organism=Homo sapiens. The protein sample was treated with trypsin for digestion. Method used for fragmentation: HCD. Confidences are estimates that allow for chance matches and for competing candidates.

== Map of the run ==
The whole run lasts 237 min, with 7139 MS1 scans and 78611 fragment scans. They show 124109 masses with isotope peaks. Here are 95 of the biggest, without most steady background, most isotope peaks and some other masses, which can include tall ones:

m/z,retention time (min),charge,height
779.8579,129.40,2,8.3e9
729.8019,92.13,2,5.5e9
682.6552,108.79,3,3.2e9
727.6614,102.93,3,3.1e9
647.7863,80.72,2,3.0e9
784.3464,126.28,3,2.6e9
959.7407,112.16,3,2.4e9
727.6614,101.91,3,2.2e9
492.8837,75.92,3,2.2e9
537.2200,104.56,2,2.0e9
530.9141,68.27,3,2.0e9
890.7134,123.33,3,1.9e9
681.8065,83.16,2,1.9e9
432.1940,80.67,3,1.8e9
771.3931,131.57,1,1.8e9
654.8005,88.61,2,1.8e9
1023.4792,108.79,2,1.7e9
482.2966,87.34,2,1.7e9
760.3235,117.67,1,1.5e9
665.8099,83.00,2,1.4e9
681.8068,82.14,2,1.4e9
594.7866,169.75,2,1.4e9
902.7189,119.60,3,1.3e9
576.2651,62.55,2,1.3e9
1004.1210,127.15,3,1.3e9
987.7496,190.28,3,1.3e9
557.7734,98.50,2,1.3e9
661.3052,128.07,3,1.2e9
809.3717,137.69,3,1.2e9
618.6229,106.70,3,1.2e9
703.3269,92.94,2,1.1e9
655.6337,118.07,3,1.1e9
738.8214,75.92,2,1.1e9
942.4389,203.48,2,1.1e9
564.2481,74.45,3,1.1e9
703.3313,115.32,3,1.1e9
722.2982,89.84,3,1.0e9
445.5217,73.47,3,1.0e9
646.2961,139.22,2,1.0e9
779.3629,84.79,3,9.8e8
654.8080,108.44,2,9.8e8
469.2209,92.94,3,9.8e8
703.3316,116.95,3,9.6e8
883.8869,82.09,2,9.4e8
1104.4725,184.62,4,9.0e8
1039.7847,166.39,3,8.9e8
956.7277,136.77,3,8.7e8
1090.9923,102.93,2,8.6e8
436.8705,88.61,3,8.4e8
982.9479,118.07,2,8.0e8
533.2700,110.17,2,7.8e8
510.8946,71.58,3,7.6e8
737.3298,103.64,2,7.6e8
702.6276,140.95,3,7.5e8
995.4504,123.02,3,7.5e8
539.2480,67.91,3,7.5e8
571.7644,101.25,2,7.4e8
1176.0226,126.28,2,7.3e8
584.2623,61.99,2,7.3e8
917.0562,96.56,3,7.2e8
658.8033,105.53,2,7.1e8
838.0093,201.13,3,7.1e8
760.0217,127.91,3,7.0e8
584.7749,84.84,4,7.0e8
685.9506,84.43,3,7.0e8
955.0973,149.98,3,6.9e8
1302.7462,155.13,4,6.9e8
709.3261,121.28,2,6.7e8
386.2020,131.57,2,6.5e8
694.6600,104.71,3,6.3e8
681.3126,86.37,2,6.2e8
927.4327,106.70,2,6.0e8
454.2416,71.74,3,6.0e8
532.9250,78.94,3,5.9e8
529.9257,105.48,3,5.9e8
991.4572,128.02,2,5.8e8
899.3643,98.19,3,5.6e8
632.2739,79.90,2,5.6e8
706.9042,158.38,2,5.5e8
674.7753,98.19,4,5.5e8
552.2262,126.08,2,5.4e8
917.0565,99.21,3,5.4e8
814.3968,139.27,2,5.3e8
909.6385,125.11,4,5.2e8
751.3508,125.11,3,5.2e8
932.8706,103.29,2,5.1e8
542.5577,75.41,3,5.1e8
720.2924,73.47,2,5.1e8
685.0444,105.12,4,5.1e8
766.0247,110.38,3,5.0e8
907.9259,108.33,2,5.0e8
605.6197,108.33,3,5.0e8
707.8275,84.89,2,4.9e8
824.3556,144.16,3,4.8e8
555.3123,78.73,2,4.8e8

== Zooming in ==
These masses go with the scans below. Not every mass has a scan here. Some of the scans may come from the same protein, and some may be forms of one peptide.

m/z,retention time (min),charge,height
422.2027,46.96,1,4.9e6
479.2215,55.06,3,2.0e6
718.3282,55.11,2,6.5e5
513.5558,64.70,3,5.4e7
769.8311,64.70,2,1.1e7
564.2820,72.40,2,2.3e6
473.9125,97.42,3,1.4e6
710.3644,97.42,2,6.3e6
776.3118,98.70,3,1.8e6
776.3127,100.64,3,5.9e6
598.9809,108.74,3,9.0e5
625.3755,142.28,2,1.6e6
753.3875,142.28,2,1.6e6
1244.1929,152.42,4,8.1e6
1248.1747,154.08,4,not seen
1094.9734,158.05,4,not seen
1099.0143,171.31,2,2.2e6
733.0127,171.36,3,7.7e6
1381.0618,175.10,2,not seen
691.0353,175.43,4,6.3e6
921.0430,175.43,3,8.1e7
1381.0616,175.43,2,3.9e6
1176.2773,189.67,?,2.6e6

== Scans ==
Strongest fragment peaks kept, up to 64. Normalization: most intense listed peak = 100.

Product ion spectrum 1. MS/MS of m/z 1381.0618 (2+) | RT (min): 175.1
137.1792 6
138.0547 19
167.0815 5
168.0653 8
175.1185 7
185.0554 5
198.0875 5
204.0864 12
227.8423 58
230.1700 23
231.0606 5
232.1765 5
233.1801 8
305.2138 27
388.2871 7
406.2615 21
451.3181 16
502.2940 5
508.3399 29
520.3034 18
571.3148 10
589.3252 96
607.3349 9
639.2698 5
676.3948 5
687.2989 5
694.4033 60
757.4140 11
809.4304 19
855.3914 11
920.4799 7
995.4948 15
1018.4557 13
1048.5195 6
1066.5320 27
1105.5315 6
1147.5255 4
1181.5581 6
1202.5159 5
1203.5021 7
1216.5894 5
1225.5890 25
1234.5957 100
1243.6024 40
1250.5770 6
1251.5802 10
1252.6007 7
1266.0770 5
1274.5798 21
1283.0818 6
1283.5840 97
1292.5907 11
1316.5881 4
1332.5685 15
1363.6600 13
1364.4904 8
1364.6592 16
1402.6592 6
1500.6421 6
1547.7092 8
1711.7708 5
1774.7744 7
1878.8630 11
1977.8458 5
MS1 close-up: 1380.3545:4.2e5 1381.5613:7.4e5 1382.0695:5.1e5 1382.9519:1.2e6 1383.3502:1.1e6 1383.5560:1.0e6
Explained peaks:
589.3252	b3-98
694.4033	y4
508.3399	y2
305.2138	whole tag
1066.5320	y8
406.2615	b1
809.4304	y5
520.3034	b2
451.3181	y1
1364.6592	y11-98 isotope
995.4948	y7
1018.4557	b6
1363.6600	y11-98
757.4140	b5-98
855.3914	b5
920.4799	b6-98
1181.5581	y9
1048.5195	y8-18
1250.5770	y10-98
687.2989	b3
502.2940	b2-18
676.3948	y4-18
Suggested sequence: [TMTpro]-TNS[Phospho]PAYS[Phospho]DIS[Phospho]DAGEDGEGK[TMTpro] (98%)

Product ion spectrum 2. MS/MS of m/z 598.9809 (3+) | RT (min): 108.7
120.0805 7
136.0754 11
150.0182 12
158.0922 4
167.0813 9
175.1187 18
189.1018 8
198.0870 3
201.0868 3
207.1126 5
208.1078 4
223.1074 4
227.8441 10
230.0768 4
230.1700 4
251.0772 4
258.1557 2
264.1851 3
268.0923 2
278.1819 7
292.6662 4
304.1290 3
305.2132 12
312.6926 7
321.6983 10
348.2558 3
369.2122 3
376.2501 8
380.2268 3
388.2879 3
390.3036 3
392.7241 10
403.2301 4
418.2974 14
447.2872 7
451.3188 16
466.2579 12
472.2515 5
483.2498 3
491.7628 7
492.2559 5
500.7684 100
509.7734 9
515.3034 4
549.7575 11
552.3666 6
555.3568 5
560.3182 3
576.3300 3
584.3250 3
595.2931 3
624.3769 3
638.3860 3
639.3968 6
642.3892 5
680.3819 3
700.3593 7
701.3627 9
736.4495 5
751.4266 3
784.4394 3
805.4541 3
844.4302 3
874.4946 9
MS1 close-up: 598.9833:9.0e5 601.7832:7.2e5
Explained peaks:
451.3188	y1
418.2974	b1
305.2132	whole tag
136.0754	imm Y
321.6983	b3^2+
312.6926	b3-18^2+
278.1819	b2^2+
552.3666	y2
639.3968	y3
555.3568	b2
736.4495	y4
642.3892	b3
403.2301	b4^2+
390.3036	a1
805.4541	b4
624.3769	b3-18
Suggested sequence: [TMTpro]-LHSYSS[Phospho]PSTK[TMTpro] (65%) / [TMTpro]-LHSYS[Phospho]SPSTK[TMTpro] (35%)
Too few site-determining ions to place the modification firmly.

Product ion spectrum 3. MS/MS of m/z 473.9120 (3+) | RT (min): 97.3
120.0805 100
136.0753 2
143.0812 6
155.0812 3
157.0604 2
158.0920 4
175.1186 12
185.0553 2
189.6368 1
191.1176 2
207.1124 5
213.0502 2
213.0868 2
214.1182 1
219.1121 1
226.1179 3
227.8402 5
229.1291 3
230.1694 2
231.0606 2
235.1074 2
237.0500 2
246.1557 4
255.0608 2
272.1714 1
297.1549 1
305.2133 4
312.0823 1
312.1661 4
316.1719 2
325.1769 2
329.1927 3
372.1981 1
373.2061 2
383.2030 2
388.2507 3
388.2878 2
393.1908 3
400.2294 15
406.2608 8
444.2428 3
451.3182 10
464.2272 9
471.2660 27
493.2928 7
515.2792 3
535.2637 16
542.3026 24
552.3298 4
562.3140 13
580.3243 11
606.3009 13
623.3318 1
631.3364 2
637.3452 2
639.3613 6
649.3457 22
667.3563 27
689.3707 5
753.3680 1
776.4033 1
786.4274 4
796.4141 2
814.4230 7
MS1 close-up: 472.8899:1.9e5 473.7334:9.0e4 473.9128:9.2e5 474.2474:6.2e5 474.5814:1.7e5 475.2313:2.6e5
Explained peaks:
120.0805	imm F
471.2660	y5-64
667.3563	b4
542.3026	y6-64
649.3457	b4-18
535.2637	y5
400.2294	y4-64
606.3009	y6
562.3140	b3-18
175.1186	y1
580.3243	b3
464.2272	y4
406.2608	b1
493.2928	b2
814.4230	b5
639.3613	a4
143.0812	int. AA
689.3707	y7-64
207.1124	int. SF-28
158.0920	y1-17
246.1557	y2
786.4274	a5
305.2133	whole tag
552.3298	a3
329.1927	y3-64
393.1908	y3
229.1291	y2-17
191.1176	int. FA-28
796.4141	b5-18
235.1074	int. SF
219.1121	int. FA
753.3680	y7
776.4033	y8-64
214.1182	int. AAA
Suggested sequence: [TMTpro]-TSSSFAAAM[Oxidation]AR (99%)

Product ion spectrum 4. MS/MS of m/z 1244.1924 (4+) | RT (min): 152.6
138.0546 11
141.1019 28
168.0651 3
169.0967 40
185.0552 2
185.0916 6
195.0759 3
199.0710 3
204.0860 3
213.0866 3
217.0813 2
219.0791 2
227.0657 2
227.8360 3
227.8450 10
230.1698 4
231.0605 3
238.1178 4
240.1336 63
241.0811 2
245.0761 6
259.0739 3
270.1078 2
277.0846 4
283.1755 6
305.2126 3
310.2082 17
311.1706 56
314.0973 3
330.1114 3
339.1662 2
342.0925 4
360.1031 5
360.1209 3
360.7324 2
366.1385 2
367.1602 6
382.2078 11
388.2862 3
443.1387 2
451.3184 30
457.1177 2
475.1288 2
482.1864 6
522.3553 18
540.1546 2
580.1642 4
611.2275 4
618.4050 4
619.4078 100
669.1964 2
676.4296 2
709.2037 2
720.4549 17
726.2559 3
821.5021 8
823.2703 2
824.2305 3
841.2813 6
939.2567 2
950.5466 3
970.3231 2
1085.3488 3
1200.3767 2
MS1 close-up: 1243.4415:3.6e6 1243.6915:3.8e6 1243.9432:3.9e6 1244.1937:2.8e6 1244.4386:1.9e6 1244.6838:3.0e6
Explained peaks:
619.4078	y3
451.3184	y1
522.3553	y2
310.2082	y3^2+
720.4549	y4
305.2126	whole tag
360.7324	y4^2+
Suggested sequence: [TMTpro]-FPDEFLDLTTQIVN[Deamidated]GTM[Oxidation]TLYK[TMTpro]EAMK[TMTpro]NLLPTPAK[TMTpro] (30%) / [TMTpro]-FPDEFLDLTTQIVNGTMTLYK[TMTpro]EAM[Oxidation]K[TMTpro]NLLPTPAK[TMTpro] isolated at M+1 (10%) / [TMTpro]-FPDEFLDLTTQIVNGTM[Oxidation]TLYK[TMTpro]EAMK[TMTpro]NLLPTPAK[TMTpro] isolated at M+1 (10%) / something unlisted (50%)

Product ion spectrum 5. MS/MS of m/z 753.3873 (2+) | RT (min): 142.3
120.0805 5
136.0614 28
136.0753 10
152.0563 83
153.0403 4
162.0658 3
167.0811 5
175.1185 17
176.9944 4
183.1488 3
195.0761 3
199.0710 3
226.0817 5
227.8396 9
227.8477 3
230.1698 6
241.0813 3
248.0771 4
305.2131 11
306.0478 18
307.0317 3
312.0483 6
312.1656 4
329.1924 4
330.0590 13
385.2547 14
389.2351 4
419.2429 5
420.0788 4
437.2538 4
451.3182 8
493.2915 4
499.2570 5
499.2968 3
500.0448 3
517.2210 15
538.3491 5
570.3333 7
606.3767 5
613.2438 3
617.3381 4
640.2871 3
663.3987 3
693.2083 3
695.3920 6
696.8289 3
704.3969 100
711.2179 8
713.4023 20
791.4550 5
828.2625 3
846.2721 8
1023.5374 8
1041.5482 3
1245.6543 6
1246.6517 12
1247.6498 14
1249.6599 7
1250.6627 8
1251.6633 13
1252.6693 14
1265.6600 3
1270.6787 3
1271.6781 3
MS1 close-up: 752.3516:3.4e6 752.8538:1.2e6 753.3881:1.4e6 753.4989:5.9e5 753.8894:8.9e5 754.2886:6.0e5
Explained peaks:
704.3969	p-98^2+
175.1185	y1
385.2547	y3
305.2131	whole tag
136.0753	imm Y
1023.5374	b7-98
606.3767	b3
791.4550	b5
493.2915	b2
617.3381	y5-98
663.3987	b4
Suggested sequence: [TMTpro]-STLGQYS[Phospho]PLR (99%)

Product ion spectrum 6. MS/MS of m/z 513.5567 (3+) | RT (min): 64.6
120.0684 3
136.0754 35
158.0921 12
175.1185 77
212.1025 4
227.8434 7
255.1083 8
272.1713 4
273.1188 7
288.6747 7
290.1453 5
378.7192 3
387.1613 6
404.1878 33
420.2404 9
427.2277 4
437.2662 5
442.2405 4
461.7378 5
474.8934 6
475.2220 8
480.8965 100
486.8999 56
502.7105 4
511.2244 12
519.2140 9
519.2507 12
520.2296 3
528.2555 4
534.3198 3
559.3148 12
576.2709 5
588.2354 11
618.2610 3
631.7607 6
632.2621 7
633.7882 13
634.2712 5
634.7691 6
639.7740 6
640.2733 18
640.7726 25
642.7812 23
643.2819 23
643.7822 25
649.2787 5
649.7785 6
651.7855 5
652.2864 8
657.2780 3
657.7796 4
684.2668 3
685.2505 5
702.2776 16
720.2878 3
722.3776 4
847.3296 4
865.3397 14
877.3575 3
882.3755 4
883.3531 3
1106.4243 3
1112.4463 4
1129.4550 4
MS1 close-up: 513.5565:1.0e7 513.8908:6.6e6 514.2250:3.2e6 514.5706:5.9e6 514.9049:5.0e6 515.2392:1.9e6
Explained peaks:
480.8965	p-98^3+
175.1185	y1
136.0754	imm Y
404.1878	y3
702.2776	y6-98
865.3397	y7-98
633.7882	b8-98^2+
511.2244	y8-98^2+
158.0921	y1-17
519.2507	b6-98^2+
559.3148	b2-17
588.2354	y5-98
420.2404	b1
519.2140	y4
288.6747	b2^2+
273.1188	y2-17
387.1613	y3-17
461.7378	b5-98^2+
290.1453	y2
576.2709	b7-98^2+
427.2277	b4^2+
722.3776	b3-17
Suggested sequence: [TMTpro]-DRYNS[Phospho]DNDR (99%)

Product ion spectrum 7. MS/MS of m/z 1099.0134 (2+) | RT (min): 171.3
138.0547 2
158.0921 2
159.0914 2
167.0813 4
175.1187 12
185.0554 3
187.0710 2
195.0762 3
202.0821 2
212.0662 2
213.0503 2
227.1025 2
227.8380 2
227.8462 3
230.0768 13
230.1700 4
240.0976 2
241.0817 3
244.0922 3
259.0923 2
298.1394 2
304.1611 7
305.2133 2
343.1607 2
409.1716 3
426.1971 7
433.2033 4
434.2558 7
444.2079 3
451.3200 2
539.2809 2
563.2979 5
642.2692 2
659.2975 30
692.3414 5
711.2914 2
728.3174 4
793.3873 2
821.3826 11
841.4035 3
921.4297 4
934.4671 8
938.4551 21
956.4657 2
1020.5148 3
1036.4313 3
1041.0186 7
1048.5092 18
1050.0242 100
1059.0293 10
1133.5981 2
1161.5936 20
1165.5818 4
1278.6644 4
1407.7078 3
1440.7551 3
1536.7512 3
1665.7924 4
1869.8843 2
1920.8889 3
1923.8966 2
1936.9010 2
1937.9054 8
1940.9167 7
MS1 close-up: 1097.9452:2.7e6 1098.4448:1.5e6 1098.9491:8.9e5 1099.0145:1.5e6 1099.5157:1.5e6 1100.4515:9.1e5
Explained peaks:
1050.0242	p-98^2+
659.2975	y5
938.4551	y8-98
1161.5936	b7
1048.5092	b6
175.1187	y1
821.3826	b4
934.4671	b5
304.1611	y2
434.2558	b1
563.2979	b2
692.3414	b3
1278.6644	y11-98
728.3174	y6-98
1665.7924	y14-98
1165.5818	y10-98
433.2033	y3
1440.7551	b10-98
1036.4313	y8
241.0817	int. EE-18
1407.7078	y12-98
1020.5148	a6
1536.7512	y13-98
841.4035	y7-98
642.2692	y5-17
259.0923	int. EE
158.0921	y1-17
305.2133	whole tag
227.1025	int. PE
793.3873	a4
1133.5981	a7
Suggested sequence: [TMTpro]-EEEELNLPIS[Phospho]PEEER (99%)

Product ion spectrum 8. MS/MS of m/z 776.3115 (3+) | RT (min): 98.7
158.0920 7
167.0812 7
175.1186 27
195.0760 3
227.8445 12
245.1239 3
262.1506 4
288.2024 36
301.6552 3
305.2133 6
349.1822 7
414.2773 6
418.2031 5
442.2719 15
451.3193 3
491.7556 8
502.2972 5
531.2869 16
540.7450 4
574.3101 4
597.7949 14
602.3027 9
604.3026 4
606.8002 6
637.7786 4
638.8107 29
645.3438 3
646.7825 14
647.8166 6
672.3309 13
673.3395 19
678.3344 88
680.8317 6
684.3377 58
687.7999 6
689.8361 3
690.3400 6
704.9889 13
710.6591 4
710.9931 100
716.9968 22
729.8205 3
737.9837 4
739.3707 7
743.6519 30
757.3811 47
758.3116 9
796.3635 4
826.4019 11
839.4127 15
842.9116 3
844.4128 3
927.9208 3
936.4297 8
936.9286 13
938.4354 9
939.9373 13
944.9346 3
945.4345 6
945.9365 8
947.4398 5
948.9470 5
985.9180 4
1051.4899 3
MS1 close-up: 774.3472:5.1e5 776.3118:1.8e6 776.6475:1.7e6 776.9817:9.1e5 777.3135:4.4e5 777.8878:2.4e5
Explained peaks:
757.3811	y7-98
743.6519	p-98^3+
175.1186	y1
673.3395	b3
531.2869	y5-98
442.2719	b1
839.4127	b5-98
646.7825	y11-98^2+
758.3116	y6
602.3027	b2
158.0920	y1-17
349.1822	y3
305.2133	whole tag
687.7999	b9-98^2+
414.2773	a1
418.2031	y4-98
540.7450	y9-98^2+
604.3026	b8-98^2+
262.1506	y2
574.3101	a2
1051.4899	b7-98
645.3438	a3
301.6552	b2^2+
245.1239	y2-17
Suggested sequence: [TMTpro]-HC[Carbamidomethyl]APS[Phospho]PDRS[Phospho]PELS[Phospho]SSR (35%) / something unlisted (65%)

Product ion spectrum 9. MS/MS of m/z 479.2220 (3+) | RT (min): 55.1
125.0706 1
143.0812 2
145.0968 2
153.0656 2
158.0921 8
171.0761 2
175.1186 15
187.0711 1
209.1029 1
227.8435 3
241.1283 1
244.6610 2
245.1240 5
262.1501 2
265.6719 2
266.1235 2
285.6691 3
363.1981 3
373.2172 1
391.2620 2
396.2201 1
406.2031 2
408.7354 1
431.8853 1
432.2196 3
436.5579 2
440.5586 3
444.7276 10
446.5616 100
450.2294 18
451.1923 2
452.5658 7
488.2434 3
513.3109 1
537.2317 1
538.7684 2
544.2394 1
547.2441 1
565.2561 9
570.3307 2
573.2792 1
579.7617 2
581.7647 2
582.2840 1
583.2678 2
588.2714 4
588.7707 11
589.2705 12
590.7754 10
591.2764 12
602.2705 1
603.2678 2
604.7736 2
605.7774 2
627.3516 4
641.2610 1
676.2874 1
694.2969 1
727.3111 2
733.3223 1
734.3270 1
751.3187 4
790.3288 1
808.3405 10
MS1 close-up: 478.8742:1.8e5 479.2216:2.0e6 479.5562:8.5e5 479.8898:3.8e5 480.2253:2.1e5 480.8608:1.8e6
Explained peaks:
446.5616	p-98^3+
450.2294	y4
175.1186	y1
444.7276	b6-98^2+
808.3405	y8
565.2561	y5
158.0921	y1-17
245.1240	y2-17
751.3187	y7
432.2196	y4-18
488.2434	b7-98^2+
363.1981	y3
262.1501	y2
538.7684	b8-98^2+
265.6719	b2-98^2+
582.2840	b9-98^2+
537.2317	b7^2+
694.2969	y6
676.2874	y6-18
187.0711	int. GE
790.3288	y8-18
547.2441	y5-18
Suggested sequence: [TMTpro]-S[Phospho]RGGEDSTSR (99%)

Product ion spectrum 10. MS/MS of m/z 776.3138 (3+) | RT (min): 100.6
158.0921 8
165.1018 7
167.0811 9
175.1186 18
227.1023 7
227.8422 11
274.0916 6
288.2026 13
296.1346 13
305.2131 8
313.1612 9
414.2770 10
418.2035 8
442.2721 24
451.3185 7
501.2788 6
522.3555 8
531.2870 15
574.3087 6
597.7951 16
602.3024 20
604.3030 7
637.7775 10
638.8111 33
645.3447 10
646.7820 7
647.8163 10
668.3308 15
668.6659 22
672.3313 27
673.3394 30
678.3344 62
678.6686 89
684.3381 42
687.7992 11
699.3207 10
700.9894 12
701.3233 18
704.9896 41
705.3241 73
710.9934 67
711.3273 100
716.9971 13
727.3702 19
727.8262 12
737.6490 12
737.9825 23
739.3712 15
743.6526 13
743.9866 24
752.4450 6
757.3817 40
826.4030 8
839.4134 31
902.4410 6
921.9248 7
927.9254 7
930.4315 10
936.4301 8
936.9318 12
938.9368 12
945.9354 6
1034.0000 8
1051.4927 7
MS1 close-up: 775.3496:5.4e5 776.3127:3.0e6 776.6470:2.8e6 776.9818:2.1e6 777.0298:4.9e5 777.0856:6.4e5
Explained peaks:
757.3817	y7-98
839.4134	b5-98
673.3394	b3
442.2721	b1
743.9866	p-98^3+ isotope
602.3024	b2
175.1186	y1
531.2870	y5-98
743.6526	p-98^3+
687.7992	b9-98^2+
414.2770	a1
645.3447	a3
418.2035	y4-98
158.0921	y1-17
305.2131	whole tag
1051.4927	b7-98
604.3030	b8-98^2+
646.7820	y11-98^2+
574.3087	a2
Suggested sequence: [TMTpro]-HC[Carbamidomethyl]APS[Phospho]PDRS[Phospho]PELS[Phospho]SSR (45%) / [TMTpro]-HC[Carbamidomethyl]APS[Phospho]PDRS[Phospho]PELSSS[Phospho]R (25%) / [TMTpro]-HC[Carbamidomethyl]APS[Phospho]PDRS[Phospho]PELSS[Phospho]SR (25%)
Too few site-determining ions to place the modification firmly.

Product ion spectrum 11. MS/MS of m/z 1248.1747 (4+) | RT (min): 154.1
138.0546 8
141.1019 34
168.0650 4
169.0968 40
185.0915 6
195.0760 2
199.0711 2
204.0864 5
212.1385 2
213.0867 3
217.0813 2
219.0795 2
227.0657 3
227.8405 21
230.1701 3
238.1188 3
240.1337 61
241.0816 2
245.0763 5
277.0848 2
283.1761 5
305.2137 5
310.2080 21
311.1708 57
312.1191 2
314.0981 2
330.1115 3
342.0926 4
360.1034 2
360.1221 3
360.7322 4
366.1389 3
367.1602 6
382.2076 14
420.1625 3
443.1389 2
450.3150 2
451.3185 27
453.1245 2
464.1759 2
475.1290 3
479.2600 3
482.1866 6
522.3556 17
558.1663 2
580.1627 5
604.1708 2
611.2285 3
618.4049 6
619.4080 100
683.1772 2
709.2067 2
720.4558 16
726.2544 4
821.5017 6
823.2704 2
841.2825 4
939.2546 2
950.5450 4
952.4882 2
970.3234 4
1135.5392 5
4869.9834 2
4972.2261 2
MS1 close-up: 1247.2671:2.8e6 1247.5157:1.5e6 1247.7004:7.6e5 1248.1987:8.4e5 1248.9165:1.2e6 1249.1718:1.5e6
Explained peaks:
619.4080	y3
451.3185	y1
310.2080	y3^2+
522.3556	y2
720.4558	y4
305.2137	whole tag
950.5450	y12^2+
360.7322	y4^2+
Suggested sequence: [TMTpro]-SIFSLDTPEQYQEAFQK[TMTpro]LQN[Deamidated]IK[TMTpro]YPSATNNTPAK[TMTpro] (15%) / [TMTpro]-SIFSLDTPEQYQEAFQK[TMTpro]LQNIK[TMTpro]YPSATNN[Deamidated]TPAK[TMTpro] (10%) / [TMTpro]-SIFSLDTPEQYQ[Deamidated]EAFQK[TMTpro]LQNIK[TMTpro]YPSATNNTPAK[TMTpro] (5%) / [TMTpro]-SIFSLDTPEQ[Deamidated]YQEAFQK[TMTpro]LQNIK[TMTpro]YPSATNNTPAK[TMTpro] (5%) / something unlisted (65%)

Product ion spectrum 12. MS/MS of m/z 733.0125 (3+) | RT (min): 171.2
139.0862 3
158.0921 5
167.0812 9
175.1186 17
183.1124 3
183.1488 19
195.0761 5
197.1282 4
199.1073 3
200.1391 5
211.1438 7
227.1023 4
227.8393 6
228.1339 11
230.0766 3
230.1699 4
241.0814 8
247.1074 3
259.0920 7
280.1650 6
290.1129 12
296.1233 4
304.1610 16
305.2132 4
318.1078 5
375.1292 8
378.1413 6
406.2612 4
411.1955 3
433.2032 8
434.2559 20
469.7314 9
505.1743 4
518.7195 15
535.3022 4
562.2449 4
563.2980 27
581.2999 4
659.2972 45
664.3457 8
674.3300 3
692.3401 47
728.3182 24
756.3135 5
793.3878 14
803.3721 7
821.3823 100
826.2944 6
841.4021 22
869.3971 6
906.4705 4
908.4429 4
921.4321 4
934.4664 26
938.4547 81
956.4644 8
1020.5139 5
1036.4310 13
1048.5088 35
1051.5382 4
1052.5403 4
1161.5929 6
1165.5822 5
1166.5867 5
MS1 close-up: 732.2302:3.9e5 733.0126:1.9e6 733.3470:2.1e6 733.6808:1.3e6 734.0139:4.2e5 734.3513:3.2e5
The same neutral mass as scan 7, at another charge and at about the same time. The peaks in common include that scan's b5, b6, b7, y1, y2, y3, y5 and y8.
Explained peaks:
821.3823	b4
938.4547	y8-98
692.3401	b3
659.2972	y5
1048.5088	b6
563.2980	b2
934.4664	b5
728.3182	y6-98
841.4021	y7-98
434.2559	b1
183.1488	int. LP-28
175.1186	y1
304.1610	y2
518.7195	y8^2+
793.3878	a4
1036.4310	y8
228.1339	int. LN
469.7314	y8-98^2+
664.3457	a3
241.0814	int. EE-18
433.2032	y3
803.3721	b4-18
211.1438	int. LP
259.0920	int. EE
826.2944	y6
1161.5929	b7
378.1413	int. PIS[Phospho]
200.1391	int. LN-28
158.0921	y1-17
1166.5867	y10-98 isotope
1020.5139	a6
1165.5822	y10-98
1052.5403	y9-98 isotope
906.4705	a5
535.3022	a2
305.2132	whole tag
227.1023	int. PE
1051.5382	y9-98
562.2449	y4
406.2612	a1
199.1073	int. PE-28
674.3300	b3-18
Suggested sequence: [TMTpro]-EEEELNLPIS[Phospho]PEEER (99%)

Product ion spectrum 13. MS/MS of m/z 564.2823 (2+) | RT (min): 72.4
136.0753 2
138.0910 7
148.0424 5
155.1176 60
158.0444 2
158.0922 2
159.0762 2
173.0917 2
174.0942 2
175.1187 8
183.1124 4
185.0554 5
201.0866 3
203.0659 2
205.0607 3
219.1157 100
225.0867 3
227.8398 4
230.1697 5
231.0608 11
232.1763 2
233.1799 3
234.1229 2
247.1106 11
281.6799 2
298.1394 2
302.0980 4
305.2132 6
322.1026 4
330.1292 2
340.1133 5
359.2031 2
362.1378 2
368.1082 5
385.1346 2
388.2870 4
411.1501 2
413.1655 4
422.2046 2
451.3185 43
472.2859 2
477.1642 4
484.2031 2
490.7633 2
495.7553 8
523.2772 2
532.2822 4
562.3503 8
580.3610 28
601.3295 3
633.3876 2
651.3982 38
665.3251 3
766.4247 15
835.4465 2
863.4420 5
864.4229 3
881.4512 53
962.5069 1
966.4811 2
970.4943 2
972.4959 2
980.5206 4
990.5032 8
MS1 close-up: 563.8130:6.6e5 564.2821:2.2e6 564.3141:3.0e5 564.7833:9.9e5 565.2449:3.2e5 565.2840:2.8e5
Explained peaks:
451.3185	y1
651.3982	y3
580.3610	y2
562.3503	y2-18
305.2132	whole tag
413.1655	b4-64
532.2822	p-64^2+
477.1642	b4
484.2031	b5-64
633.3876	y3-18
330.1292	int. EAE
Suggested sequence: [Acetyl]-M[Oxidation]ASEAEK[TMTpro] (30%) / something unlisted (70%)

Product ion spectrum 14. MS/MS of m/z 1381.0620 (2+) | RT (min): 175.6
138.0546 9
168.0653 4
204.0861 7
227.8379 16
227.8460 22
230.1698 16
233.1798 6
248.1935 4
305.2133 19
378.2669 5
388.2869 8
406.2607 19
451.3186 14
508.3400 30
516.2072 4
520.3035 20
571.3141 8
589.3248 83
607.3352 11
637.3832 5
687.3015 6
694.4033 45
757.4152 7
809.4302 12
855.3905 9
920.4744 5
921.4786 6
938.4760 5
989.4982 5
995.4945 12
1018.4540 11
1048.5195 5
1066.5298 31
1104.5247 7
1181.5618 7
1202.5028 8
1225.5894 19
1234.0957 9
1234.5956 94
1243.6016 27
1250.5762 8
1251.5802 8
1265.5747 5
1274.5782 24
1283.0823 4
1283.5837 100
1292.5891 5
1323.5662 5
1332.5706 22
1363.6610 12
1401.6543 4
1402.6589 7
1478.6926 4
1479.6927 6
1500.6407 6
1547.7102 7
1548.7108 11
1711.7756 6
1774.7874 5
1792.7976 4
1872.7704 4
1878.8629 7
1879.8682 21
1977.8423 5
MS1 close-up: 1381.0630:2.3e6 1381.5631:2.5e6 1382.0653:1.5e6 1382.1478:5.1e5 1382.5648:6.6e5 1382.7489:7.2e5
Same precursor as scan 1. The peaks in common include that scan's b6, y1, y2, y4, y5, y7, y8 and y9.
Explained peaks:
589.3248	b3-98
694.4033	y4
1066.5298	y8
508.3400	y2
520.3035	b2
305.2133	whole tag
406.2607	b1
451.3186	y1
1363.6610	y11-98
809.4302	y5
995.4945	y7
1018.4540	b6
855.3905	b5
1251.5802	y10-98 isotope
1250.5762	y10-98
1202.5028	b8-98
757.4152	b5-98
1181.5618	y9
1479.6927	y12-98 isotope
921.4786	b6-98 isotope
687.3015	b3
637.3832	y3
920.4744	b6-98
378.2669	a1
1048.5195	y8-18
938.4760	y6
1478.6926	y12-98
Suggested sequence: [TMTpro]-TNS[Phospho]PAYS[Phospho]DIS[Phospho]DAGEDGEGK[TMTpro] (98%)

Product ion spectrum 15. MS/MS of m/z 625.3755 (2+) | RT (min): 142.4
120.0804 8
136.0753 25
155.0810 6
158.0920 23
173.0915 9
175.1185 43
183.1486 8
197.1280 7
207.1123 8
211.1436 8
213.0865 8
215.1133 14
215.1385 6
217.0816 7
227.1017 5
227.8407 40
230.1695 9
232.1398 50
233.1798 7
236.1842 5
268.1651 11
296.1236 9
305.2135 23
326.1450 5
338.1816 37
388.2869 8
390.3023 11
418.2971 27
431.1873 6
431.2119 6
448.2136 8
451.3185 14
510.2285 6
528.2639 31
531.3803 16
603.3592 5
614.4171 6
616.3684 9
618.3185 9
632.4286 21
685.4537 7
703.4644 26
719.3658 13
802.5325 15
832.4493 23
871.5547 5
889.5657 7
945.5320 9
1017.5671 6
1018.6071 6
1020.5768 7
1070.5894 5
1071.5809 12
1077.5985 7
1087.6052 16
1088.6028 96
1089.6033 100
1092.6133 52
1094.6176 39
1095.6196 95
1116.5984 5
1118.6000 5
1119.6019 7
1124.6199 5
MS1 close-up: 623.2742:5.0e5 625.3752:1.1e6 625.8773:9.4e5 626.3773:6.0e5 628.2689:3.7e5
Explained peaks:
232.1398	y2
175.1185	y1
418.2971	b1
703.4644	b4
158.0920	y1-17
832.4493	y8
305.2135	whole tag
632.4286	b3
531.3803	b2
802.5325	b5
215.1133	y2-17
719.3658	y7
390.3023	a1
618.3185	y6
616.3684	p-18^2+
448.2136	y4
889.5657	b6
685.4537	b4-18
431.1873	y4-17
1018.6071	b7
614.4171	b3-18
871.5547	b6-18
Suggested sequence: [TMTpro]-LLTAVSEGR (99%)

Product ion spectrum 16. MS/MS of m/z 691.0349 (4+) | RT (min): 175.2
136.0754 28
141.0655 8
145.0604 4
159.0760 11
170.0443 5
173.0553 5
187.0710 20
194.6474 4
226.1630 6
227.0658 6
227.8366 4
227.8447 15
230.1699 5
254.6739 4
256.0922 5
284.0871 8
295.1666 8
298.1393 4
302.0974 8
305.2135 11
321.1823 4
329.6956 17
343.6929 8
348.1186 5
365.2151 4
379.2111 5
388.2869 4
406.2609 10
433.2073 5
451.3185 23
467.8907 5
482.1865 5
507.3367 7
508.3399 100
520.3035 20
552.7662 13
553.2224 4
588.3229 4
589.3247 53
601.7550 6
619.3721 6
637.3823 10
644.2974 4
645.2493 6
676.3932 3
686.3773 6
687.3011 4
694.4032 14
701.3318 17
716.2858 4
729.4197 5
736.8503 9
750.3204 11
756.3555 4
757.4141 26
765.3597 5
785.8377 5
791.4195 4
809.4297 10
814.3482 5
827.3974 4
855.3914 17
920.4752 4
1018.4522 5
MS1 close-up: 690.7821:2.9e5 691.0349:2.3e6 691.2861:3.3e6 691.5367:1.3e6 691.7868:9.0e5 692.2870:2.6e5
Same neutral mass as scan 14, in a different charge state and at about the same time. The peaks in common include scan 14's b3, b5, b6, y1, y2, y3, y4 and y5.
Explained peaks:
508.3399	y2
589.3247	b3-98
136.0754	imm Y
757.4141	b5-98
451.3185	y1
520.3035	b2
187.0710	int. DA
855.3914	b5
694.4032	y4
305.2135	whole tag
159.0760	int. DA-28
637.3823	y3
406.2609	b1
809.4297	y5
302.0974	int. GED
284.0871	int. GED-18
226.1630	y1^2+
619.3721	y3-18
686.3773	b4-98
1018.4522	b6
173.0553	int. DG
254.6739	y2^2+
920.4752	b6-98
687.3011	b3
791.4195	y5-18
827.3974	a5
145.0604	int. DG-28
676.3932	y4-18
Suggested sequence: [TMTpro]-TNS[Phospho]PAYS[Phospho]DIS[Phospho]DAGEDGEGK[TMTpro] (98%)

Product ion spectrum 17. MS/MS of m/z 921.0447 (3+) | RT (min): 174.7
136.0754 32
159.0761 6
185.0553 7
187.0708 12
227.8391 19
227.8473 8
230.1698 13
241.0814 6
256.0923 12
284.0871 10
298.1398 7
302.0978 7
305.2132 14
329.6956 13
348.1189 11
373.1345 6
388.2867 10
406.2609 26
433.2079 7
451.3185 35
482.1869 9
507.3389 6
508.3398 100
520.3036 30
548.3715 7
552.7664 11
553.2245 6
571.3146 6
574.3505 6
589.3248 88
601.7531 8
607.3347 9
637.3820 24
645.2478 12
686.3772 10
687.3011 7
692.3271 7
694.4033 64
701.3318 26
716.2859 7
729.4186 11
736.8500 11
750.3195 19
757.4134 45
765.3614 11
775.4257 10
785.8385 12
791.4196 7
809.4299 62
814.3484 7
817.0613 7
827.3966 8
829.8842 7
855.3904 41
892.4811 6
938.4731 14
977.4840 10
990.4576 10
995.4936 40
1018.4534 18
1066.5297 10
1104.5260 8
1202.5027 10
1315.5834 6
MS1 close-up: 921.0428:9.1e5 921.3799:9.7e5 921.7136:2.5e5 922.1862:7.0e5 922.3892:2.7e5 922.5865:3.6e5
The same neutral mass as scan 16, in a different charge state. The peaks in common include scan 16's b3, b5, b6, y1, y2, y3, y4 and y5.
Explained peaks:
508.3398	y2
589.3248	b3-98
694.4033	y4
809.4299	y5
757.4134	b5-98
855.3904	b5
995.4936	y7
451.3185	y1
136.0754	imm Y
520.3036	b2
406.2609	b1
637.3820	y3
1018.4534	b6
305.2132	whole tag
938.4731	y6
187.0708	int. DA
990.4576	a6
1066.5297	y8
284.0871	int. GED-18
977.4840	y7-18
1202.5027	b8-98
686.3772	b4-98
827.3966	a5
302.0978	int. GED
687.3011	b3
791.4196	y5-18
1315.5834	b9-98
373.1345	int. DAGE
159.0761	int. DA-28
Suggested sequence: [TMTpro]-TNS[Phospho]PAYS[Phospho]DIS[Phospho]DAGEDGEGK[TMTpro] (95%)

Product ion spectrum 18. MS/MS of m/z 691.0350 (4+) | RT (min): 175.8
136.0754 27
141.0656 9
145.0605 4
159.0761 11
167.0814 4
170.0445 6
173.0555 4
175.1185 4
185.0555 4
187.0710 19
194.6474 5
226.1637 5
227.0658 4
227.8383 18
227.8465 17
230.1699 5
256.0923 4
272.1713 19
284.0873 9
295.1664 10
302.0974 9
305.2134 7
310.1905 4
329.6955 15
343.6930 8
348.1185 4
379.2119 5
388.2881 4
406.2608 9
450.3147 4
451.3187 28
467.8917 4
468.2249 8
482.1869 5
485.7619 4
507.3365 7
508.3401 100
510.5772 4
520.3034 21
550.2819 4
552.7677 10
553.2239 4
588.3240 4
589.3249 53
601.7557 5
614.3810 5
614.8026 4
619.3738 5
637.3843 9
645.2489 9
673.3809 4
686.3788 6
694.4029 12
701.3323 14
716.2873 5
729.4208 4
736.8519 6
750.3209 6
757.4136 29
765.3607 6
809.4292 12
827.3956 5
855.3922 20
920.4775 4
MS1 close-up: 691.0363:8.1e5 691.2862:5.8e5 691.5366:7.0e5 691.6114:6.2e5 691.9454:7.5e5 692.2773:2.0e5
The same precursor as scan 16. Shared peaks include that scan's b2, b5, y1, y1^2+, y2, y3, y4 and y5.
Explained peaks:
508.3401	y2
589.3249	b3-98
757.4136	b5-98
451.3187	y1
136.0754	imm Y
520.3034	b2
855.3922	b5
187.0710	int. DA
809.4292	y5
694.4029	y4
159.0761	int. DA-28
637.3843	y3
284.0873	int. GED-18
406.2608	b1
302.0974	int. GED
305.2134	whole tag
686.3788	b4-98
827.3956	a5
226.1637	y1^2+
619.3738	y3-18
310.1905	y3-18^2+
173.0555	int. DG
145.0605	int. DG-28
920.4775	b6-98
Suggested sequence: [TMTpro]-TNS[Phospho]PAYS[Phospho]DIS[Phospho]DAGEDGEGK[TMTpro] (95%)

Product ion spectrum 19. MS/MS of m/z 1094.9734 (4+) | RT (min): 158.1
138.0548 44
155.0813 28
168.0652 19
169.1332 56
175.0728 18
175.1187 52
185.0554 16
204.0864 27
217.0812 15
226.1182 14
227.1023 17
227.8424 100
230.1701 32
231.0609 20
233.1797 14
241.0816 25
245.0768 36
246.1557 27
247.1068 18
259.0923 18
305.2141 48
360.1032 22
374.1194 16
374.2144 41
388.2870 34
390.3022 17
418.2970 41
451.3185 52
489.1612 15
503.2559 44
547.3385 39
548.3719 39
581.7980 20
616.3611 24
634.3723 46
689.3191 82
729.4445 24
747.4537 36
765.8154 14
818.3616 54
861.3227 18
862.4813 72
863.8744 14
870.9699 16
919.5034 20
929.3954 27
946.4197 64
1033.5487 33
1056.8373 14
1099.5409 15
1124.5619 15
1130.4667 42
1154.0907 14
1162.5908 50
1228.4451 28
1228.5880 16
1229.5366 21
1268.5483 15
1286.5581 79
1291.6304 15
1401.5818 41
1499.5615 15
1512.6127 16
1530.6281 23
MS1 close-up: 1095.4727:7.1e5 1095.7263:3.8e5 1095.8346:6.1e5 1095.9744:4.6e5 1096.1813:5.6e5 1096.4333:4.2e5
Explained peaks:
689.3191	y6
1286.5581	y12-98
862.4813	b5
946.4197	y8
818.3616	y7
175.1187	y1
1162.5908	b8
305.2141	whole tag
634.3723	b3
503.2559	y4
1130.4667	y10-98
418.2970	b1
374.2144	y3
547.3385	b2
747.4537	b4
1033.5487	b7
1228.4451	y10
155.0813	int. GP
246.1557	y2
929.3954	y8-17
241.0816	int. EE-18
616.3611	b3-18
729.4445	b4-18
1229.5366	y11-98
919.5034	b6
259.0923	int. EE
390.3022	a1
1228.5880	b17-98^2+
1099.5409	b14-98^2+
1291.6304	b9
217.0812	int. ES
Suggested sequence: [TMTpro]-LESIDGNEEES[Phospho]M[Oxidation]K[TMTpro]ENSGPVENGVS[Phospho]DQEGEEQAR (75%) / [TMTpro]-LESIDGNEEESM[Oxidation]K[TMTpro]ENS[Phospho]GPVENGVS[Phospho]DQEGEEQAR (20%)
Too few site-determining ions to place the modification firmly.

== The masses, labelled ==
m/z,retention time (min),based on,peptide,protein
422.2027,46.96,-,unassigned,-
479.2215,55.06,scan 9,[TMTpro]-S[Phospho]RGGEDSTSR,RBM15
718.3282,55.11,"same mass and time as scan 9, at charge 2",[TMTpro]-S[Phospho]RGGEDSTSR,RBM15
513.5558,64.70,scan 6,[TMTpro]-DRYNS[Phospho]DNDR,RBM15
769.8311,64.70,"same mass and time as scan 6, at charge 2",[TMTpro]-DRYNS[Phospho]DNDR,RBM15
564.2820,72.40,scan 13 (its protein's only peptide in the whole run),[Acetyl]-M[Oxidation]ASEAEK[TMTpro] (only a guess),"TPPP2, if the peptide is right (rests on one peptide)"
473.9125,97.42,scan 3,[TMTpro]-TSSSFAAAM[Oxidation]AR,CAD
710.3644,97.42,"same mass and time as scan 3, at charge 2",[TMTpro]-TSSSFAAAM[Oxidation]AR,CAD
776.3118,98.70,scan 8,[TMTpro]-HC[Carbamidomethyl]APS[Phospho]PDRS[Phospho]PELS[Phospho]SSR (only a guess),"RBM15, if the peptide is right"
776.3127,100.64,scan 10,[TMTpro]-HC[Carbamidomethyl]APS[Phospho]PDRS[Phospho]PELS[Phospho]SSR (site uncertain),RBM15
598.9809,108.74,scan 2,[TMTpro]-LHSYSS[Phospho]PSTK[TMTpro] (site uncertain),RBM15
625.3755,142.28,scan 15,[TMTpro]-LLTAVSEGR,CAD
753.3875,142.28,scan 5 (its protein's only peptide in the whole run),[TMTpro]-STLGQYS[Phospho]PLR,CFAP97 (rests on one peptide)
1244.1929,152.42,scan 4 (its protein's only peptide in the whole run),[TMTpro]-FPDEFLDLTTQIVN[Deamidated]GTM[Oxidation]TLYK[TMTpro]EAMK[TMTpro]NLLPTPAK[TMTpro] (only a guess),"DNAH7, if the peptide is right (rests on one peptide)"
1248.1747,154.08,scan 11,[TMTpro]-SIFSLDTPEQYQEAFQK[TMTpro]LQN[Deamidated]IK[TMTpro]YPSATNNTPAK[TMTpro] (only a guess),"GEMIN5, if the peptide is right"
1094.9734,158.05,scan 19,[TMTpro]-LESIDGNEEES[Phospho]M[Oxidation]K[TMTpro]ENSGPVENGVS[Phospho]DQEGEEQAR (site uncertain),GEMIN5
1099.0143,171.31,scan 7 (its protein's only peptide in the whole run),[TMTpro]-EEEELNLPIS[Phospho]PEEER,TJAP1 (rests on one peptide)
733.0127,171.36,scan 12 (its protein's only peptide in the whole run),[TMTpro]-EEEELNLPIS[Phospho]PEEER,TJAP1 (rests on one peptide)
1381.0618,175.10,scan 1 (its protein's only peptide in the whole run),[TMTpro]-TNS[Phospho]PAYS[Phospho]DIS[Phospho]DAGEDGEGK[TMTpro],ZNF609 (rests on one peptide)
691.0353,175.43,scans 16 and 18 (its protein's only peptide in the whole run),[TMTpro]-TNS[Phospho]PAYS[Phospho]DIS[Phospho]DAGEDGEGK[TMTpro],ZNF609 (rests on one peptide)
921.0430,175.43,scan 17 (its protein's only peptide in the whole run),[TMTpro]-TNS[Phospho]PAYS[Phospho]DIS[Phospho]DAGEDGEGK[TMTpro],ZNF609 (rests on one peptide)
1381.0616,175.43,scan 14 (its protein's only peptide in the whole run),[TMTpro]-TNS[Phospho]PAYS[Phospho]DIS[Phospho]DAGEDGEGK[TMTpro],ZNF609 (rests on one peptide)
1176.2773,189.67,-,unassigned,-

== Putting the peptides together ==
- Scans 2, 6, 9 and 10: 4 peptides of RNA-binding protein 15 (RBM15, Q96T37). These scans cover residues 58-67, 123-132 and 666-690 of its 977 residues. Scan 8 may belong here too.
- Scans 3 and 15: 2 peptides of Multifunctional protein CAD (CAD, P27708). These scans cover residues 1714-1722 and 1976-1986 of its 2225 residues.